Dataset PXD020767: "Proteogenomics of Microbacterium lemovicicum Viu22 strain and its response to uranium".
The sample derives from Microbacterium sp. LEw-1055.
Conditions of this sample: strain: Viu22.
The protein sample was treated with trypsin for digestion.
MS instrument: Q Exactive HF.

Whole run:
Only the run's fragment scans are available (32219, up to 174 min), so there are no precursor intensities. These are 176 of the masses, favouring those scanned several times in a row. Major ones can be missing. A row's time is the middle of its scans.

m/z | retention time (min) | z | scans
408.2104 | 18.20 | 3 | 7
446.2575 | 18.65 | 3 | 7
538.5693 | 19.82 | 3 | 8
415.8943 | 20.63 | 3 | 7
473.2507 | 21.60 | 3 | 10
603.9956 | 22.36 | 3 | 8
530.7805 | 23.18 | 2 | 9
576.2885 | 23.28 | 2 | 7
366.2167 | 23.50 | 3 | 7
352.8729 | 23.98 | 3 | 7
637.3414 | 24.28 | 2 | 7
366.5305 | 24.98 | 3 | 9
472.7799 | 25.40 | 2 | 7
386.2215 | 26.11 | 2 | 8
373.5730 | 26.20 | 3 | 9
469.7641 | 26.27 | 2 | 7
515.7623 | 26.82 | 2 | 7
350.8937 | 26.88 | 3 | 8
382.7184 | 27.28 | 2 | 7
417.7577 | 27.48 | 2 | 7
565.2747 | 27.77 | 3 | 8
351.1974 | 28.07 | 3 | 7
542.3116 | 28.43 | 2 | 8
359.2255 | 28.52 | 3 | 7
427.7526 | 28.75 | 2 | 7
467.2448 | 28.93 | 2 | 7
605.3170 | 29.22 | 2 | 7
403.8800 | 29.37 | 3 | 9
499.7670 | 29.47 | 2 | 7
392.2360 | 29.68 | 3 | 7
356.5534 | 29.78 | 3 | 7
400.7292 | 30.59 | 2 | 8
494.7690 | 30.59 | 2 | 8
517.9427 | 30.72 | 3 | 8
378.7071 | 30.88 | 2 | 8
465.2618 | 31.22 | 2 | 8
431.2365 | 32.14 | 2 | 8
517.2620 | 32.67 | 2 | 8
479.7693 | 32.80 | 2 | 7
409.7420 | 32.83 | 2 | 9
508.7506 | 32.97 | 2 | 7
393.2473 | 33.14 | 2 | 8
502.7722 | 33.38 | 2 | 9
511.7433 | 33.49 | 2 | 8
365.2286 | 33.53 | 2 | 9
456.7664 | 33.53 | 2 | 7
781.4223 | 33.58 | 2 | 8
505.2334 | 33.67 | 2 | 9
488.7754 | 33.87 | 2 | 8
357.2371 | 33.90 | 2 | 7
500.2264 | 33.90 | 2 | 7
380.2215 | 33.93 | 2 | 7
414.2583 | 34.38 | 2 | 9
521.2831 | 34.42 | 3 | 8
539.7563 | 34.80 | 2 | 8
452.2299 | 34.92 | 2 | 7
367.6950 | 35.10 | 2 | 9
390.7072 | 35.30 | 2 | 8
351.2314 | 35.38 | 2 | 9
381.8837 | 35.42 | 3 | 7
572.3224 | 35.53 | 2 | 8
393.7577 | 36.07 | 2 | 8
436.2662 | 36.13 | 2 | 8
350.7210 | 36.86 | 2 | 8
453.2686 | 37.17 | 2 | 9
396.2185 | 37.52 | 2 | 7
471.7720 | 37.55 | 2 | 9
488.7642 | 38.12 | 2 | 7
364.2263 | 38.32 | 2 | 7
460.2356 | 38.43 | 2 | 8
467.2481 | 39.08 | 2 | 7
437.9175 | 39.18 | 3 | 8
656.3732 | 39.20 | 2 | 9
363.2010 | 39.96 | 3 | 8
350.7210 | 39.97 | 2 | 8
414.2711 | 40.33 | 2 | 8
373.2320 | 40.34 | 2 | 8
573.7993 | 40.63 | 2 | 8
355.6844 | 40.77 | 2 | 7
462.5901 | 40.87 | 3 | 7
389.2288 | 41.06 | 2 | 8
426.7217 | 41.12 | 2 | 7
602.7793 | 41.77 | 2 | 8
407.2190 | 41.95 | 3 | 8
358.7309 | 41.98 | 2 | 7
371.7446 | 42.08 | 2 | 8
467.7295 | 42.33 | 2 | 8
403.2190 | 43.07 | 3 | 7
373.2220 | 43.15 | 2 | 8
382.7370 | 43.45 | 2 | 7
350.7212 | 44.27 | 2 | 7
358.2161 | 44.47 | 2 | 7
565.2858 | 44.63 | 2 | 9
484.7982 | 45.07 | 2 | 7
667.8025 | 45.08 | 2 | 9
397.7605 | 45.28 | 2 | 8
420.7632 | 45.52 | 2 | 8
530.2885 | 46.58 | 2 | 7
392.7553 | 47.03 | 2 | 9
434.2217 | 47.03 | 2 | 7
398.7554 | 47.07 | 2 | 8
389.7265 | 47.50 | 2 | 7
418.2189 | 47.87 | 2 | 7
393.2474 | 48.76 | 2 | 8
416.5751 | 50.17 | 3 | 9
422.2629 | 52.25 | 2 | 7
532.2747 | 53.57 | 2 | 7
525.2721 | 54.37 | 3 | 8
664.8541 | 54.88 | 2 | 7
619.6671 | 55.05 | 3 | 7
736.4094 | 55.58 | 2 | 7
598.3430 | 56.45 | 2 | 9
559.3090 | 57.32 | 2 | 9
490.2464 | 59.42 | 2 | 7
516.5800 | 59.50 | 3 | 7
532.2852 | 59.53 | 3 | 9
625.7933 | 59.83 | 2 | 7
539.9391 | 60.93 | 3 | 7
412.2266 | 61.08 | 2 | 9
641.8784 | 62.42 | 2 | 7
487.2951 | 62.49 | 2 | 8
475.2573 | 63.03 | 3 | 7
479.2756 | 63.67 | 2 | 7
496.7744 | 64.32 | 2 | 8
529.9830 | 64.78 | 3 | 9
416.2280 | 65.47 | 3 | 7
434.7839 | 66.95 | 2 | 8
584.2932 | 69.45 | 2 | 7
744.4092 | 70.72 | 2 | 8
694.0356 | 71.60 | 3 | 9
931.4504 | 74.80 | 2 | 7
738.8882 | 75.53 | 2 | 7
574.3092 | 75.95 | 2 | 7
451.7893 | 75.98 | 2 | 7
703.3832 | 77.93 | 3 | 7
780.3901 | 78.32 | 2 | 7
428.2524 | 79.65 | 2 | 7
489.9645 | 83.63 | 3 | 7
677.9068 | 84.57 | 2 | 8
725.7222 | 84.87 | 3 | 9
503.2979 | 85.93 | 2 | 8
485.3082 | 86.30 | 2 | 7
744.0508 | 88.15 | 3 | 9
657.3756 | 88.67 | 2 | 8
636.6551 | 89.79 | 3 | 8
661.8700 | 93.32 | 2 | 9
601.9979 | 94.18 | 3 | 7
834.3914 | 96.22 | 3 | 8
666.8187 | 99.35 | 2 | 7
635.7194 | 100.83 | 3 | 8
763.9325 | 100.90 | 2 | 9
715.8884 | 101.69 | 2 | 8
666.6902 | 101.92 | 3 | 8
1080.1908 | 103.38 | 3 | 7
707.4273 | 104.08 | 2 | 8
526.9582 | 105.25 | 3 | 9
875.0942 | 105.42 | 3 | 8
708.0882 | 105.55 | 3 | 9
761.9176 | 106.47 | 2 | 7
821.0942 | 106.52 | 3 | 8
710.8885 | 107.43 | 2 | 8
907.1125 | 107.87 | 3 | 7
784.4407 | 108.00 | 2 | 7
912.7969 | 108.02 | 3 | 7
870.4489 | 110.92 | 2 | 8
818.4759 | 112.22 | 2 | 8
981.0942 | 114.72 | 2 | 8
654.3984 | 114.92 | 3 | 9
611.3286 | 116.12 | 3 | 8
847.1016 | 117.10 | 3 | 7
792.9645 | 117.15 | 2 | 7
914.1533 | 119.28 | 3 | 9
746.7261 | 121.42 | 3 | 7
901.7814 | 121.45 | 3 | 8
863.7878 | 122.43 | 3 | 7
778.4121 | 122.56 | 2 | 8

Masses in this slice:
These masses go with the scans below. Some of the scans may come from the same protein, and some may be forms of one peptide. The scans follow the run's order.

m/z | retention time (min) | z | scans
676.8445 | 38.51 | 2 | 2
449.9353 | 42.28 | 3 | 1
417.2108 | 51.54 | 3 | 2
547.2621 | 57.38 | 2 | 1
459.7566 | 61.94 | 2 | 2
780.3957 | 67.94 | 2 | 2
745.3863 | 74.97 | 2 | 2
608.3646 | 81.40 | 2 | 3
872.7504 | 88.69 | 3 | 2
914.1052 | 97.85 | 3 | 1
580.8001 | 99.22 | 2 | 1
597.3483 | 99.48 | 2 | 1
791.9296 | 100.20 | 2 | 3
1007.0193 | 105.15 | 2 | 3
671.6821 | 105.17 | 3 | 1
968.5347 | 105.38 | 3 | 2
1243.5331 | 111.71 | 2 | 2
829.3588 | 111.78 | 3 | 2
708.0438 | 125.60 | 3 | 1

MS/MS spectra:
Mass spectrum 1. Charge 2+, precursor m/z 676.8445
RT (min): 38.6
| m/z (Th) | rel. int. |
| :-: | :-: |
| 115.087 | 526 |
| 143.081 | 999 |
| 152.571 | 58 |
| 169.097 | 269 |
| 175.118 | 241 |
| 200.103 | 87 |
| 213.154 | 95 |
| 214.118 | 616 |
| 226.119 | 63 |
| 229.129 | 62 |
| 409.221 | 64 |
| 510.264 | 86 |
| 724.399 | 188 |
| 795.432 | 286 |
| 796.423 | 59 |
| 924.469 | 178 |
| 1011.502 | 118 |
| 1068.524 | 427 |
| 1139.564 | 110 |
Rank 1: AAAAGSEATLTYAR, high, 99%
Peak annotations:
- 175.118: y1
- 409.221: y3
- 510.264: y4
- 724.399: y6
- 795.432: y7
- 924.469: y8
- 1011.502: y9
- 1068.524: y10
- 1139.564: y11
- 143.081: b2
- 214.118: b3
- 229.129: y2-NH3
- 115.087: a2
- 200.103: internal AAG

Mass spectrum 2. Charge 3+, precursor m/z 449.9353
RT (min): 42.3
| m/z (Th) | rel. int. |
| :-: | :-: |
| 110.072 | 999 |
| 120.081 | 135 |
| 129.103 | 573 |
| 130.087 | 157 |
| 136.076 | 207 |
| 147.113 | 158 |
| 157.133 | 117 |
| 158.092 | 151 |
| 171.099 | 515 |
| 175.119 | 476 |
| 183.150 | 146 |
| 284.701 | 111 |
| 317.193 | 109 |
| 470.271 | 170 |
Rank 1: KKFPNAVRPYK, low, 60% or another sequence or form, low, 40%
Source protein: Amino acid ABC transporter permease (RSA3_16585, A0A147F323, Microbacterium testaceum), if the peptide is right
Peak annotations:
- 147.113: y1
- 129.103: b2++
- 130.087: y1-NH3
- 120.081: immonium F
- 136.076: immonium Y

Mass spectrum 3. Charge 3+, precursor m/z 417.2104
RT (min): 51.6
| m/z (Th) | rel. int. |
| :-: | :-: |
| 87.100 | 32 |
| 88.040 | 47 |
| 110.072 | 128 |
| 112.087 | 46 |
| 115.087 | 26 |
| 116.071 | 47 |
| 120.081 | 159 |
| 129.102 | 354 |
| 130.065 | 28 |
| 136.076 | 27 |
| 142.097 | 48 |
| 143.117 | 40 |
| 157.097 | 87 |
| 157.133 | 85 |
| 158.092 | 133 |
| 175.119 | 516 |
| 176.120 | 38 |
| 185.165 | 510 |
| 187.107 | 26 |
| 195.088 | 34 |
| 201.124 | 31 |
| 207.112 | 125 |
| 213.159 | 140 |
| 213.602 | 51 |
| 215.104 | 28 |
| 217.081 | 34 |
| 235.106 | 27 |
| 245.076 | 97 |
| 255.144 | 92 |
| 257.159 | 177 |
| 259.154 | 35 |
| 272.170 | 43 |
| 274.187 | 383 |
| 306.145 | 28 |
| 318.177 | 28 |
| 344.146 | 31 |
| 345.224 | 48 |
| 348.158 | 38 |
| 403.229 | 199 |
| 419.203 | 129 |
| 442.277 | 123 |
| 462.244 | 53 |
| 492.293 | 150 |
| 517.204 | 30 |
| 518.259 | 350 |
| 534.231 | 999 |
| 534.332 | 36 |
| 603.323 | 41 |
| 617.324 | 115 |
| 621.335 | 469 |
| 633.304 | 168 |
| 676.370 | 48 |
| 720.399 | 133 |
Rank 1: RFDDVVDEVR, high, 99%
Source protein: 3-deoxy-7-phosphoheptulonate synthase class II (NMQ05_07105, A0ACD4B9R7, Microbacterium maritypicum)
Peak annotations:
- 175.119: y1
- 274.187: y2
- 403.229: y3
- 518.259: y4
- 617.324: y5
- 419.203: b3
- 534.231: b4
- 633.304: b5
- 158.092: y1-NH3
- 257.159: y2-NH3
- 517.204: b4-NH3
- 187.107: internal DV-CO
- 215.104: internal DV
- 217.081: internal DE-CO
- 245.076: internal DE
- 344.146: internal VDE
- 88.040: immonium D
- 112.087: immonium R-NH3
- 120.081: immonium F
- 176.120: y1 M+1
Likely also present: IVEFAVR, charge 2, m/z 417.25; its peaks: b2 213.159, y3 345.224, y4 492.293, y5 621.335, y6 720.399

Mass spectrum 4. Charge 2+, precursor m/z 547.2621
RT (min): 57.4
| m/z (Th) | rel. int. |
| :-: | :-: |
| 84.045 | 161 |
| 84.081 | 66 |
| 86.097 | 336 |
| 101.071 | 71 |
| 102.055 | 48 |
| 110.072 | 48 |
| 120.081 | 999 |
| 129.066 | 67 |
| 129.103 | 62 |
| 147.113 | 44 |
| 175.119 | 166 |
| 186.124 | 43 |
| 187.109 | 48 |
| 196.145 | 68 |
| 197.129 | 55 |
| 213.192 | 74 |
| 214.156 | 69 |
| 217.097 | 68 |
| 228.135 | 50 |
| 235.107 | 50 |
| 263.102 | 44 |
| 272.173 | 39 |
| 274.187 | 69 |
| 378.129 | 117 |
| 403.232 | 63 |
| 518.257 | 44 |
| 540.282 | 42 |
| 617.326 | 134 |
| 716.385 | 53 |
Against scan 3, this peptide measures about 156.10 Da lighter. Recurring here: scan 3's y1, y2, y3, y4 and y5. Moved by the same mass: scan 3's b3 to 263.102 (b2 here), b4 to 378.129 (b3 here).
Rank 1: FDDVVDEVR, high, 99%
Source protein: 3-deoxy-7-phosphoheptulonate synthase class II (NMQ05_07105, A0ACD4B9R7, Microbacterium maritypicum)
Peak annotations:
- 175.119: y1
- 274.187: y2
- 403.232: y3
- 518.257: y4
- 617.326: y5
- 716.385: y6
- 263.102: b2
- 378.129: b3
- 235.107: a2
- 84.045: immonium E-H2O
- 102.055: immonium E
- 120.081: immonium F

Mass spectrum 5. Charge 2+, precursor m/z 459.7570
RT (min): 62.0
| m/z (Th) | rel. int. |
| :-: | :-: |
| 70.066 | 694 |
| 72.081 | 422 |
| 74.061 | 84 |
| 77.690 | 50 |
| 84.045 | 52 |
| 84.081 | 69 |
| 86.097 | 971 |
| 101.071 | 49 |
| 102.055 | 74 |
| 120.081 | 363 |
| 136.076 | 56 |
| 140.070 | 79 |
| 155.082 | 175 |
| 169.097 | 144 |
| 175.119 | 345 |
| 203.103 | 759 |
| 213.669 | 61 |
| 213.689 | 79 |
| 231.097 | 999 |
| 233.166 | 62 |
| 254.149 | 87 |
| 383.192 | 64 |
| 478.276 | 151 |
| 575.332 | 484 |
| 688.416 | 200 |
Rank 1: TELPGVFR, high, 99%
Peak annotations:
- 175.119: y1
- 478.276: y4
- 575.332: y5
- 688.416: y6
- 231.097: b2
- 74.061: a1
- 203.103: a2
- 155.082: internal PG
- 254.149: internal PGV
- 70.066: immonium P
- 72.081: immonium V
- 84.045: immonium E-H2O
- 86.097: immonium L/I
- 102.055: immonium E
- 120.081: immonium F

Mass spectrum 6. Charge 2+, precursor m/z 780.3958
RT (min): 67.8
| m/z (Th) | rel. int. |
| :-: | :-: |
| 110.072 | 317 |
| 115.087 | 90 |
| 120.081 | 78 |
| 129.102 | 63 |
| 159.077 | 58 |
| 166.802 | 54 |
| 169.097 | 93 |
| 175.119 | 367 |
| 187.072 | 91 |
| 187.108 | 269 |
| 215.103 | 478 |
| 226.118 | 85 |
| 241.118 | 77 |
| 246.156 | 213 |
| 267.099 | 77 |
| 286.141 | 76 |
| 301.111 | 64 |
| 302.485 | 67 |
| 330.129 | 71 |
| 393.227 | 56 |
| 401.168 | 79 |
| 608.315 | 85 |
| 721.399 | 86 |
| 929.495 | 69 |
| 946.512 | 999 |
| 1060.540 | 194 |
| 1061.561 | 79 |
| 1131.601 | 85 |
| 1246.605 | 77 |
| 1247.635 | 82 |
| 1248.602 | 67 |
Rank 1: VDVDANPQLSQAFR, high, 98%
Peak annotations:
- 175.119: y1
- 393.227: y3
- 608.315: y5
- 721.399: y6
- 946.512: y8
- 215.103: b2
- 187.108: a2
- 159.077: internal DA-CO
- 187.072: internal DA
- 226.118: internal PQ
- 286.141: internal VDA
- 301.111: internal DAN
- 330.129: internal DVD
- 401.168: internal DVDA
- 120.081: immonium F

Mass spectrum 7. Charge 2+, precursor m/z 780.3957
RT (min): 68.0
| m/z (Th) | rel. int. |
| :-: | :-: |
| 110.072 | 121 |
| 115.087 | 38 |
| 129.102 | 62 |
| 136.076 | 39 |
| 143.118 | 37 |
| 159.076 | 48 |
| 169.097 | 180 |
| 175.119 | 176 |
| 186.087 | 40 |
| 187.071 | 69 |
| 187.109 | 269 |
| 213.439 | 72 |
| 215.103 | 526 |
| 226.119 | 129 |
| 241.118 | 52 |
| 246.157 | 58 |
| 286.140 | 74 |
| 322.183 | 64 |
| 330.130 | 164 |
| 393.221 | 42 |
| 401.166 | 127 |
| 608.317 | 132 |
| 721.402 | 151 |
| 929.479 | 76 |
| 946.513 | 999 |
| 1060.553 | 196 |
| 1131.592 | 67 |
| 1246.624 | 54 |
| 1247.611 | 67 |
Same precursor as scan 6 and at about the same time. The peaks in common include scan 6's b2, y1, y3, y5, y6 and y8.
Rank 1: VDVDANPQLSQAFR, high, 98%
Peak annotations:
- 175.119: y1
- 322.183: y2
- 393.221: y3
- 608.317: y5
- 721.402: y6
- 946.513: y8
- 1060.553: y9
- 1131.592: y10
- 1246.624: y11
- 215.103: b2
- 929.479: y8-NH3
- 187.109: a2
- 159.076: internal DA-CO
- 186.087: internal AN
- 187.071: internal DA
- 226.119: internal PQ
- 286.140: internal VDA
- 330.130: internal DVD
- 401.166: internal DVDA

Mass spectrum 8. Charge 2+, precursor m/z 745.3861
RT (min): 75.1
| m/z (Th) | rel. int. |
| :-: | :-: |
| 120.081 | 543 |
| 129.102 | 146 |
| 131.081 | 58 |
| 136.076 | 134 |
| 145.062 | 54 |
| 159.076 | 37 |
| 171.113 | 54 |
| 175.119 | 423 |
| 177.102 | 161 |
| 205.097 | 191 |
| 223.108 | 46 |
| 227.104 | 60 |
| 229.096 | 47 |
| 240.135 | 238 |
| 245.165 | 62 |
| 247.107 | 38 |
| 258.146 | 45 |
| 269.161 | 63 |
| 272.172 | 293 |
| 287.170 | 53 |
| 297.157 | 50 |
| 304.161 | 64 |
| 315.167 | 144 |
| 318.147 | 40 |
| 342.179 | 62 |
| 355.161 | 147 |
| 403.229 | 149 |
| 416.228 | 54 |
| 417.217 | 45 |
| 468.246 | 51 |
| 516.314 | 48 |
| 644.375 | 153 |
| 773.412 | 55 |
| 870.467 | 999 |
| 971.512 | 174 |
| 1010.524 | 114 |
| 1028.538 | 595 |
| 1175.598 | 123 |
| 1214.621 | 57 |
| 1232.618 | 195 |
Rank 1: GSLGFGTPEQIVER, high, 99%
Peak annotations:
- 175.119: y1
- 304.161: y2
- 403.229: y3
- 516.314: y4
- 644.375: y5
- 773.412: y6
- 870.467: y7
- 971.512: y8
- 1028.538: y9
- 1175.598: y10
- 1232.618: y11
- 145.062: b2
- 258.146: b3
- 315.167: b4
- 1010.524: y9-H2O
- 1214.621: y11-H2O
- 240.135: b3-H2O
- 297.157: b4-H2O
- 287.170: a4
- 131.081: internal GT-CO
- 159.076: internal GT
- 171.113: internal LG
- 177.102: internal GF-CO
- 205.097: internal GF
- 227.104: internal PE
- 355.161: internal PEQ
- 468.246: internal PEQI
- 120.081: immonium F

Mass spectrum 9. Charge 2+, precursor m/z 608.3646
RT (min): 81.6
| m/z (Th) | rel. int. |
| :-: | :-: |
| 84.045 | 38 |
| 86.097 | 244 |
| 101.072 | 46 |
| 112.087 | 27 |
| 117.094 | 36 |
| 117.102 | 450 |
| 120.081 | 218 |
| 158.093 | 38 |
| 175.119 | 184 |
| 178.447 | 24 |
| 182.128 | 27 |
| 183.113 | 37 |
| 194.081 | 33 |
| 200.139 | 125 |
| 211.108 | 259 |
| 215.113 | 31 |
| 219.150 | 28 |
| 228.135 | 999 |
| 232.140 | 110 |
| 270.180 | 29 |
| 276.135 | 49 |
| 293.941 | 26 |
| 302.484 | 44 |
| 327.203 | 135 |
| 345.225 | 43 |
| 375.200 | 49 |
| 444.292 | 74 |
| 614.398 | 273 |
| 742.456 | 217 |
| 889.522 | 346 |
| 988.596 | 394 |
Rank 1: VQVFQGIVIGR, high, 99%
Peak annotations:
- 175.119: y1
- 232.140: y2
- 345.225: y3
- 444.292: y4
- 614.398: y6
- 742.456: y7
- 889.522: y8
- 988.596: y9
- 228.135: b2
- 327.203: b3
- 158.093: y1-NH3
- 215.113: y2-NH3
- 211.108: b2-NH3
- 200.139: a2
- 270.180: internal GIV
- 276.135: internal FQ
- 375.200: internal QVF
- 84.045: immonium Q-NH3
- 86.097: immonium L/I
- 101.072: immonium Q
- 112.087: immonium R-NH3
- 120.081: immonium F

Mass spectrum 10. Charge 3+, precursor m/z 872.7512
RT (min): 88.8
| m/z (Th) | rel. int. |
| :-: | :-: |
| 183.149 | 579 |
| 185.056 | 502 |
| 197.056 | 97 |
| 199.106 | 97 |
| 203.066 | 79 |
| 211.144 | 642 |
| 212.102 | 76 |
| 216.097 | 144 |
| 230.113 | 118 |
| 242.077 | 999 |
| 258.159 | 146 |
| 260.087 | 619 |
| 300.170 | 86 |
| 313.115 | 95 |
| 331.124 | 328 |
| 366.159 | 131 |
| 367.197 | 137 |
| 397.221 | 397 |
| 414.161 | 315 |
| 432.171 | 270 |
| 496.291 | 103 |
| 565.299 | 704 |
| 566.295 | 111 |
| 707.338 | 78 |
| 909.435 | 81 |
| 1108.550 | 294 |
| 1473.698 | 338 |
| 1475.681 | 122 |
Rank 1: DSGATPLWVTDPMHGNGITTPTGYK, fairly high, 90%
Source protein: a variant or close relative of 3-deoxy-7-phosphoheptulonate synthase class II (NMQ05_07105, A0ACD4B9R7, Microbacterium maritypicum)
Peak annotations:
- 367.197: y3
- 565.299: y5
- 1108.550: y11
- 1473.698: y14
- 203.066: b2
- 260.087: b3
- 331.124: b4
- 432.171: b5
- 185.056: b2-H2O
- 242.077: b3-H2O
- 313.115: b4-H2O
- 414.161: b5-H2O
- 183.149: internal PL-CO
- 199.106: internal TP
- 211.144: internal PL
- 212.102: internal GAT-H2O
- 216.097: internal SGA
- 230.113: internal GAT
- 300.170: internal LW
- 366.159: internal PMH
- 397.221: internal PLW
- 496.291: internal PLWV

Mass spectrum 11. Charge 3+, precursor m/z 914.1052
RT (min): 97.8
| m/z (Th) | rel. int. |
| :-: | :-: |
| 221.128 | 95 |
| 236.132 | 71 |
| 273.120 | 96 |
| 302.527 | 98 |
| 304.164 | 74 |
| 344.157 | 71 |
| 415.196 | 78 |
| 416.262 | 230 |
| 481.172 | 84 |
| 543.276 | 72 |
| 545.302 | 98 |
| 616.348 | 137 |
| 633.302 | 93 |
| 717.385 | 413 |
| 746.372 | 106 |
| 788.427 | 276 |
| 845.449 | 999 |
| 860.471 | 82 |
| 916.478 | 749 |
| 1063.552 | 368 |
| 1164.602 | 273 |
Rank 1: AASGQAFLLQGGDC[+57.0215]AETFAGATAEQIR, fairly high, 90%
Source protein: 3-deoxy-7-phosphoheptulonate synthase class II (NMQ05_07105, A0ACD4B9R7, Microbacterium maritypicum)
Peak annotations:
- 416.262: y3
- 545.302: y4
- 616.348: y5
- 717.385: y6
- 788.427: y7
- 845.449: y8
- 916.478: y9
- 1063.552: y10
- 1164.602: y11
- 415.196: b5
- 633.302: b7
- 746.372: b8
- 273.120: internal SGQ
- 344.157: internal ASGQ

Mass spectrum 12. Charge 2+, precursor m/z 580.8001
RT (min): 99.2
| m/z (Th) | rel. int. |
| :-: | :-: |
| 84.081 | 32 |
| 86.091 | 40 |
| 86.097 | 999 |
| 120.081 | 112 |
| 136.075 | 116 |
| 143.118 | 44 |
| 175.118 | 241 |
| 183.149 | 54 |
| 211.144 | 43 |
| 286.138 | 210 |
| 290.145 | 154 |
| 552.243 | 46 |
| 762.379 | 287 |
Rank 1: GDLLPLFDDR, high, 99%
Source protein: RNA helicase (RSA3_05070, A0A147F9U4, Microbacterium testaceum)
Peak annotations:
- 175.118: y1
- 290.145: y2
- 552.243: y4
- 762.379: y6
- 286.138: b3
- 183.149: internal LP-CO
- 211.144: internal LP
- 86.097: immonium L/I
- 120.081: immonium F

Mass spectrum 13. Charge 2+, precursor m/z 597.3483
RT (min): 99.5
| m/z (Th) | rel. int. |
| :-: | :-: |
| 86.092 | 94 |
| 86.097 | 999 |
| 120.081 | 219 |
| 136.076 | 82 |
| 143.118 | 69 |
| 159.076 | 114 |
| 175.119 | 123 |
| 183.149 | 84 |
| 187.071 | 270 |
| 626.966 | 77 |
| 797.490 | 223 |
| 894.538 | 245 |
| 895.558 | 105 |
Rank 1: DALPPLLEAVR, fairly high, 90%
Source protein: 3-deoxy-7-phosphoheptulonate synthase class II (NMQ05_07105, A0ACD4B9R7, Microbacterium maritypicum)
Peak annotations:
- 175.119: y1
- 797.490: y7
- 894.538: y8
- 187.071: b2
- 159.076: a2
- 86.097: immonium L/I

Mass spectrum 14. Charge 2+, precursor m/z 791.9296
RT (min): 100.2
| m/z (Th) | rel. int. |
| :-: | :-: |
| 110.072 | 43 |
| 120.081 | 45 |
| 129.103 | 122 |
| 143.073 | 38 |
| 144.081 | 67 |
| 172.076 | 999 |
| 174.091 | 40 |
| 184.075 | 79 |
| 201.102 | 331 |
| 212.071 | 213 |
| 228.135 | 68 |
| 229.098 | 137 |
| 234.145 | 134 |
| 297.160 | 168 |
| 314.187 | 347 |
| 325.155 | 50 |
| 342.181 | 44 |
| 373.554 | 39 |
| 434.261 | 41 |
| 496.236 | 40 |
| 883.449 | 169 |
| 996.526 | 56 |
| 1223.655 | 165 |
Rank 1: unknown

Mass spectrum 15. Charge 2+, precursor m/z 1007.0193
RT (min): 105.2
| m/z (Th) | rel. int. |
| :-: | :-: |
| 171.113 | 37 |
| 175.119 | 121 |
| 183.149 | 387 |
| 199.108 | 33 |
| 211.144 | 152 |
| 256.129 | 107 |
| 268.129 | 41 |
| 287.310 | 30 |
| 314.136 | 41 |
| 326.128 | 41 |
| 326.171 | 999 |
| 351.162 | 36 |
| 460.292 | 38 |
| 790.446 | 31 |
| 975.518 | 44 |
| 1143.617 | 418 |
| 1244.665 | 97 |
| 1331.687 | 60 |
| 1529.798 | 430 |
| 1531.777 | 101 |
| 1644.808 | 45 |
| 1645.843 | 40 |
Rank 1: SAPIDPTSTPAWSELTALR, high, 99%
Peak annotations:
- 175.119: y1
- 460.292: y4
- 975.518: y8
- 1143.617: y10
- 1244.665: y11
- 1331.687: y12
- 1529.798: y14
- 1644.808: y15
- 256.129: b3
- 171.113: internal PT-CO
- 183.149: internal PI-CO
- 199.108: internal PT
- 211.144: internal PI
- 314.136: internal DPT
- 326.171: internal PID

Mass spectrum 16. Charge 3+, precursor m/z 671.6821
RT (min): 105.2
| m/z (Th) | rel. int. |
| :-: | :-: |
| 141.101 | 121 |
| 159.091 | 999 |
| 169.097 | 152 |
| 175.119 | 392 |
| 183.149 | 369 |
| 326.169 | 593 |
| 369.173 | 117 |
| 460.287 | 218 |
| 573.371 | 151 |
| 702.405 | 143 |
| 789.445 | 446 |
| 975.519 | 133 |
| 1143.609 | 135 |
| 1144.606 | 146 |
The same neutral mass as scan 15, at another charge and at about the same time. Shared peaks include that scan's y1, y4, y8 and y10.
Rank 1: SAPIDPTSTPAWSELTALR, fairly high, 90%
Peak annotations:
- 175.119: y1
- 460.287: y4
- 573.371: y5
- 789.445: y7
- 975.519: y8
- 1143.609: y10
- 141.101: internal AP-CO
- 169.097: internal AP
- 326.169: internal PID
- 159.091: immonium W
- 1144.606: y10 M+1

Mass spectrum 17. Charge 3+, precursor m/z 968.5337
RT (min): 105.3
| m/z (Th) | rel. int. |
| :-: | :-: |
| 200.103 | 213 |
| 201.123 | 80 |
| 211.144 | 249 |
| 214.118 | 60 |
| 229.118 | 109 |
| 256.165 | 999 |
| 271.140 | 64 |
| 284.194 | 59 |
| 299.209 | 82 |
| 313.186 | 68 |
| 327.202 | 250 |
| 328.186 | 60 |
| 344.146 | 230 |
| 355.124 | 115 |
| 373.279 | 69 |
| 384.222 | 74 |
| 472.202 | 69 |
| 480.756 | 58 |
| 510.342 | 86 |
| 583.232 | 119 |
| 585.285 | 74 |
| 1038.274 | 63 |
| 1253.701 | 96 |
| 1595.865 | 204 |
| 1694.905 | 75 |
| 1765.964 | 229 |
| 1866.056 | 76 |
Rank 1: AALAQGADLDIVAVNDLTDNKTLAHLLK, fairly high, 90%
Peak annotations:
- 373.279: y3
- 510.342: y4
- 1253.701: y11
- 1595.865: y14
- 1694.905: y15
- 1765.964: y16
- 256.165: b3
- 327.202: b4
- 200.103: internal AQ
- 201.123: internal DL-CO
- 214.118: internal VN
- 229.118: internal DL
- 284.194: internal IVA
- 313.186: internal LAQ
- 328.186: internal DIV
- 344.146: internal DLD
- 384.222: internal ALAQ

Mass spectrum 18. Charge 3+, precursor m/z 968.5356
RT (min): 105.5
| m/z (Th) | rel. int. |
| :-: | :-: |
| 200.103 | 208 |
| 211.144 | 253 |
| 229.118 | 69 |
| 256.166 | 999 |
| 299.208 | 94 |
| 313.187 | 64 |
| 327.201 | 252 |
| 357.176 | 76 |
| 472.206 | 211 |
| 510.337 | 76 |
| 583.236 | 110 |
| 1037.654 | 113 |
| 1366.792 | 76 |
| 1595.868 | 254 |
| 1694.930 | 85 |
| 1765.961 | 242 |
Same precursor as scan 17 and at about the same time. Shared peaks include that scan's b3, b4, y4, y14, y15 and y16.
Rank 1: AALAQGADLDIVAVNDLTDNKTLAHLLK, fairly high, 90%
Peak annotations:
- 510.337: y4
- 1037.654: y9
- 1366.792: y12
- 1595.868: y14
- 1694.930: y15
- 1765.961: y16
- 256.166: b3
- 327.201: b4
- 299.208: a4
- 200.103: internal AQ
- 229.118: internal DL
- 313.187: internal LAQ
- 357.176: internal GADL

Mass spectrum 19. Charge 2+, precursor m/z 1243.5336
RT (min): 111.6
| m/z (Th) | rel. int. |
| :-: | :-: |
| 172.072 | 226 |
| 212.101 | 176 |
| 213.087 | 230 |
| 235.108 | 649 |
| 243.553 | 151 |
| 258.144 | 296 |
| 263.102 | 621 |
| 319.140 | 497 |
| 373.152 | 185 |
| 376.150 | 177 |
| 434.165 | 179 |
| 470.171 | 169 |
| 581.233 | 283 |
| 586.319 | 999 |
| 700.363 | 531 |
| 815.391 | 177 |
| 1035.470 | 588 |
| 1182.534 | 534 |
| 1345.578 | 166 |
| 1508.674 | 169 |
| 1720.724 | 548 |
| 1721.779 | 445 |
Rank 1: DFGNFANPDYYFGYDNPDVQK, high, 99%
Peak annotations:
- 586.319: y5
- 700.363: y6
- 815.391: y7
- 1035.470: y9
- 1182.534: y10
- 1508.674: y12
- 1720.724: y14
- 263.102: b2
- 434.165: b4
- 581.233: b5
- 258.144: y2-NH3
- 235.108: a2
- 172.072: internal GN
- 212.101: internal NP
- 213.087: internal PD
- 319.140: internal FGN
- 376.150: internal PDY

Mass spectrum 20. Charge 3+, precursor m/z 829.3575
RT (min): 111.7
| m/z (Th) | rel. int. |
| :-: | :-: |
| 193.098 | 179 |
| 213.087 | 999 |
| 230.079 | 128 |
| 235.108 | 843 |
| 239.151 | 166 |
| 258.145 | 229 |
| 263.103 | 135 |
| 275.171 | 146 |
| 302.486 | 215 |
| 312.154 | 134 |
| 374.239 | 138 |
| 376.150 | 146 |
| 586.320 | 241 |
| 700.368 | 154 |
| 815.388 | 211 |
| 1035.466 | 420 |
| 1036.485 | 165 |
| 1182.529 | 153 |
The same neutral mass as scan 19, in a different charge state and at about the same time. The peaks in common include that scan's b2, y5, y6, y7, y9 and y10.
Rank 1: DFGNFANPDYYFGYDNPDVQK, fairly high, 90%
Peak annotations:
- 275.171: y2
- 374.239: y3
- 586.320: y5
- 700.368: y6
- 815.388: y7
- 1035.466: y9
- 1182.529: y10
- 263.103: b2
- 258.145: y2-NH3
- 235.108: a2
- 213.087: internal PD
- 230.079: internal DN
- 312.154: internal PDV
- 376.150: internal PDY

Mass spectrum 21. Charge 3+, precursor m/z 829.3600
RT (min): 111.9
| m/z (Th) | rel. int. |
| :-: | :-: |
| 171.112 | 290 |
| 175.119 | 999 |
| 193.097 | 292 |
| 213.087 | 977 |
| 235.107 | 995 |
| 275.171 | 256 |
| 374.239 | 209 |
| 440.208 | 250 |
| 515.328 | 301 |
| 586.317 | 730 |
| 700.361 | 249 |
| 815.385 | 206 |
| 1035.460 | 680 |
Same neutral mass as scan 19, in a different charge state and at about the same time. The peaks in common include scan 19's y5, y6, y7 and y9.
Rank 1: DFGNFANPDYYFGYDNPDVQK, fairly high, 90%
Peak annotations:
- 275.171: y2
- 374.239: y3
- 586.317: y5
- 700.361: y6
- 815.385: y7
- 1035.460: y9
- 235.107: a2
- 213.087: internal PD

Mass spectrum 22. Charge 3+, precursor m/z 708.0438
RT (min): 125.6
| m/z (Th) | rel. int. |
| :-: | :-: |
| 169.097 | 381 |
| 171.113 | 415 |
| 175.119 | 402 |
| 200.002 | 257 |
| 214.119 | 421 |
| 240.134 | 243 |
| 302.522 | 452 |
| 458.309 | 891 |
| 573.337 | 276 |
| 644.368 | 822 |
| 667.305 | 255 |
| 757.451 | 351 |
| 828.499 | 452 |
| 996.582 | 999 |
Rank 1: GLDADAIAAAAADPAALADLGLR, fairly high, 90%
Peak annotations:
- 175.119: y1
- 458.309: y4
- 573.337: y5
- 644.368: y6
- 757.451: y7
- 828.499: y8
- 996.582: y10
- 171.113: b2
- 169.097: internal PA
- 214.119: internal AAA
- 240.134: internal PAA

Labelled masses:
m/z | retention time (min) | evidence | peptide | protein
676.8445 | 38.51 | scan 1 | AAAAGSEATLTYAR | -
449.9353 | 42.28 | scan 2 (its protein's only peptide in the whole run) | KKFPNAVRPYK (uncertain) | Amino acid ABC transporter permease (A0A147F323), if the peptide is right (rests on one peptide)
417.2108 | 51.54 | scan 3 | RFDDVVDEVR | 3-deoxy-7-phosphoheptulonate synthase class II (A0ACD4B9R7)
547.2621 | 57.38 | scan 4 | FDDVVDEVR | 3-deoxy-7-phosphoheptulonate synthase class II (A0ACD4B9R7)
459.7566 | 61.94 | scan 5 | TELPGVFR | -
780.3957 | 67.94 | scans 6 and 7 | VDVDANPQLSQAFR | -
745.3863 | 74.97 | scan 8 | GSLGFGTPEQIVER | -
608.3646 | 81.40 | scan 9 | VQVFQGIVIGR | -
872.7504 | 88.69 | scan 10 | DSGATPLWVTDPMHGNGITTPTGYK | a variant or close relative of 3-deoxy-7-phosphoheptulonate synthase class II (A0ACD4B9R7)
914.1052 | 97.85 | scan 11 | AASGQAFLLQGGDC[+57.0215]AETFAGATAEQIR | 3-deoxy-7-phosphoheptulonate synthase class II (A0ACD4B9R7)
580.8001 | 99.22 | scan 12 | GDLLPLFDDR | RNA helicase (A0A147F9U4)
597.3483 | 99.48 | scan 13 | DALPPLLEAVR | 3-deoxy-7-phosphoheptulonate synthase class II (A0ACD4B9R7)
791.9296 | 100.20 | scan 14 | unlabelled | -
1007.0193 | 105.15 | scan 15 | SAPIDPTSTPAWSELTALR | -
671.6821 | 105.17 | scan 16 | SAPIDPTSTPAWSELTALR | -
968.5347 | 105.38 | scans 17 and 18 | AALAQGADLDIVAVNDLTDNKTLAHLLK | -
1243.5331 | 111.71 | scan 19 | DFGNFANPDYYFGYDNPDVQK | -
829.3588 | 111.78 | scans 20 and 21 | DFGNFANPDYYFGYDNPDVQK | -
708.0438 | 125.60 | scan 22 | GLDADAIAAAAADPAALADLGLR | -

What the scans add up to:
- Scans 3, 4, 10, 11 and 13: 5 peptides of 3-deoxy-7-phosphoheptulonate synthase class II (NMQ05_07105, A0ACD4B9R7, Microbacterium maritypicum) or of its close relatives.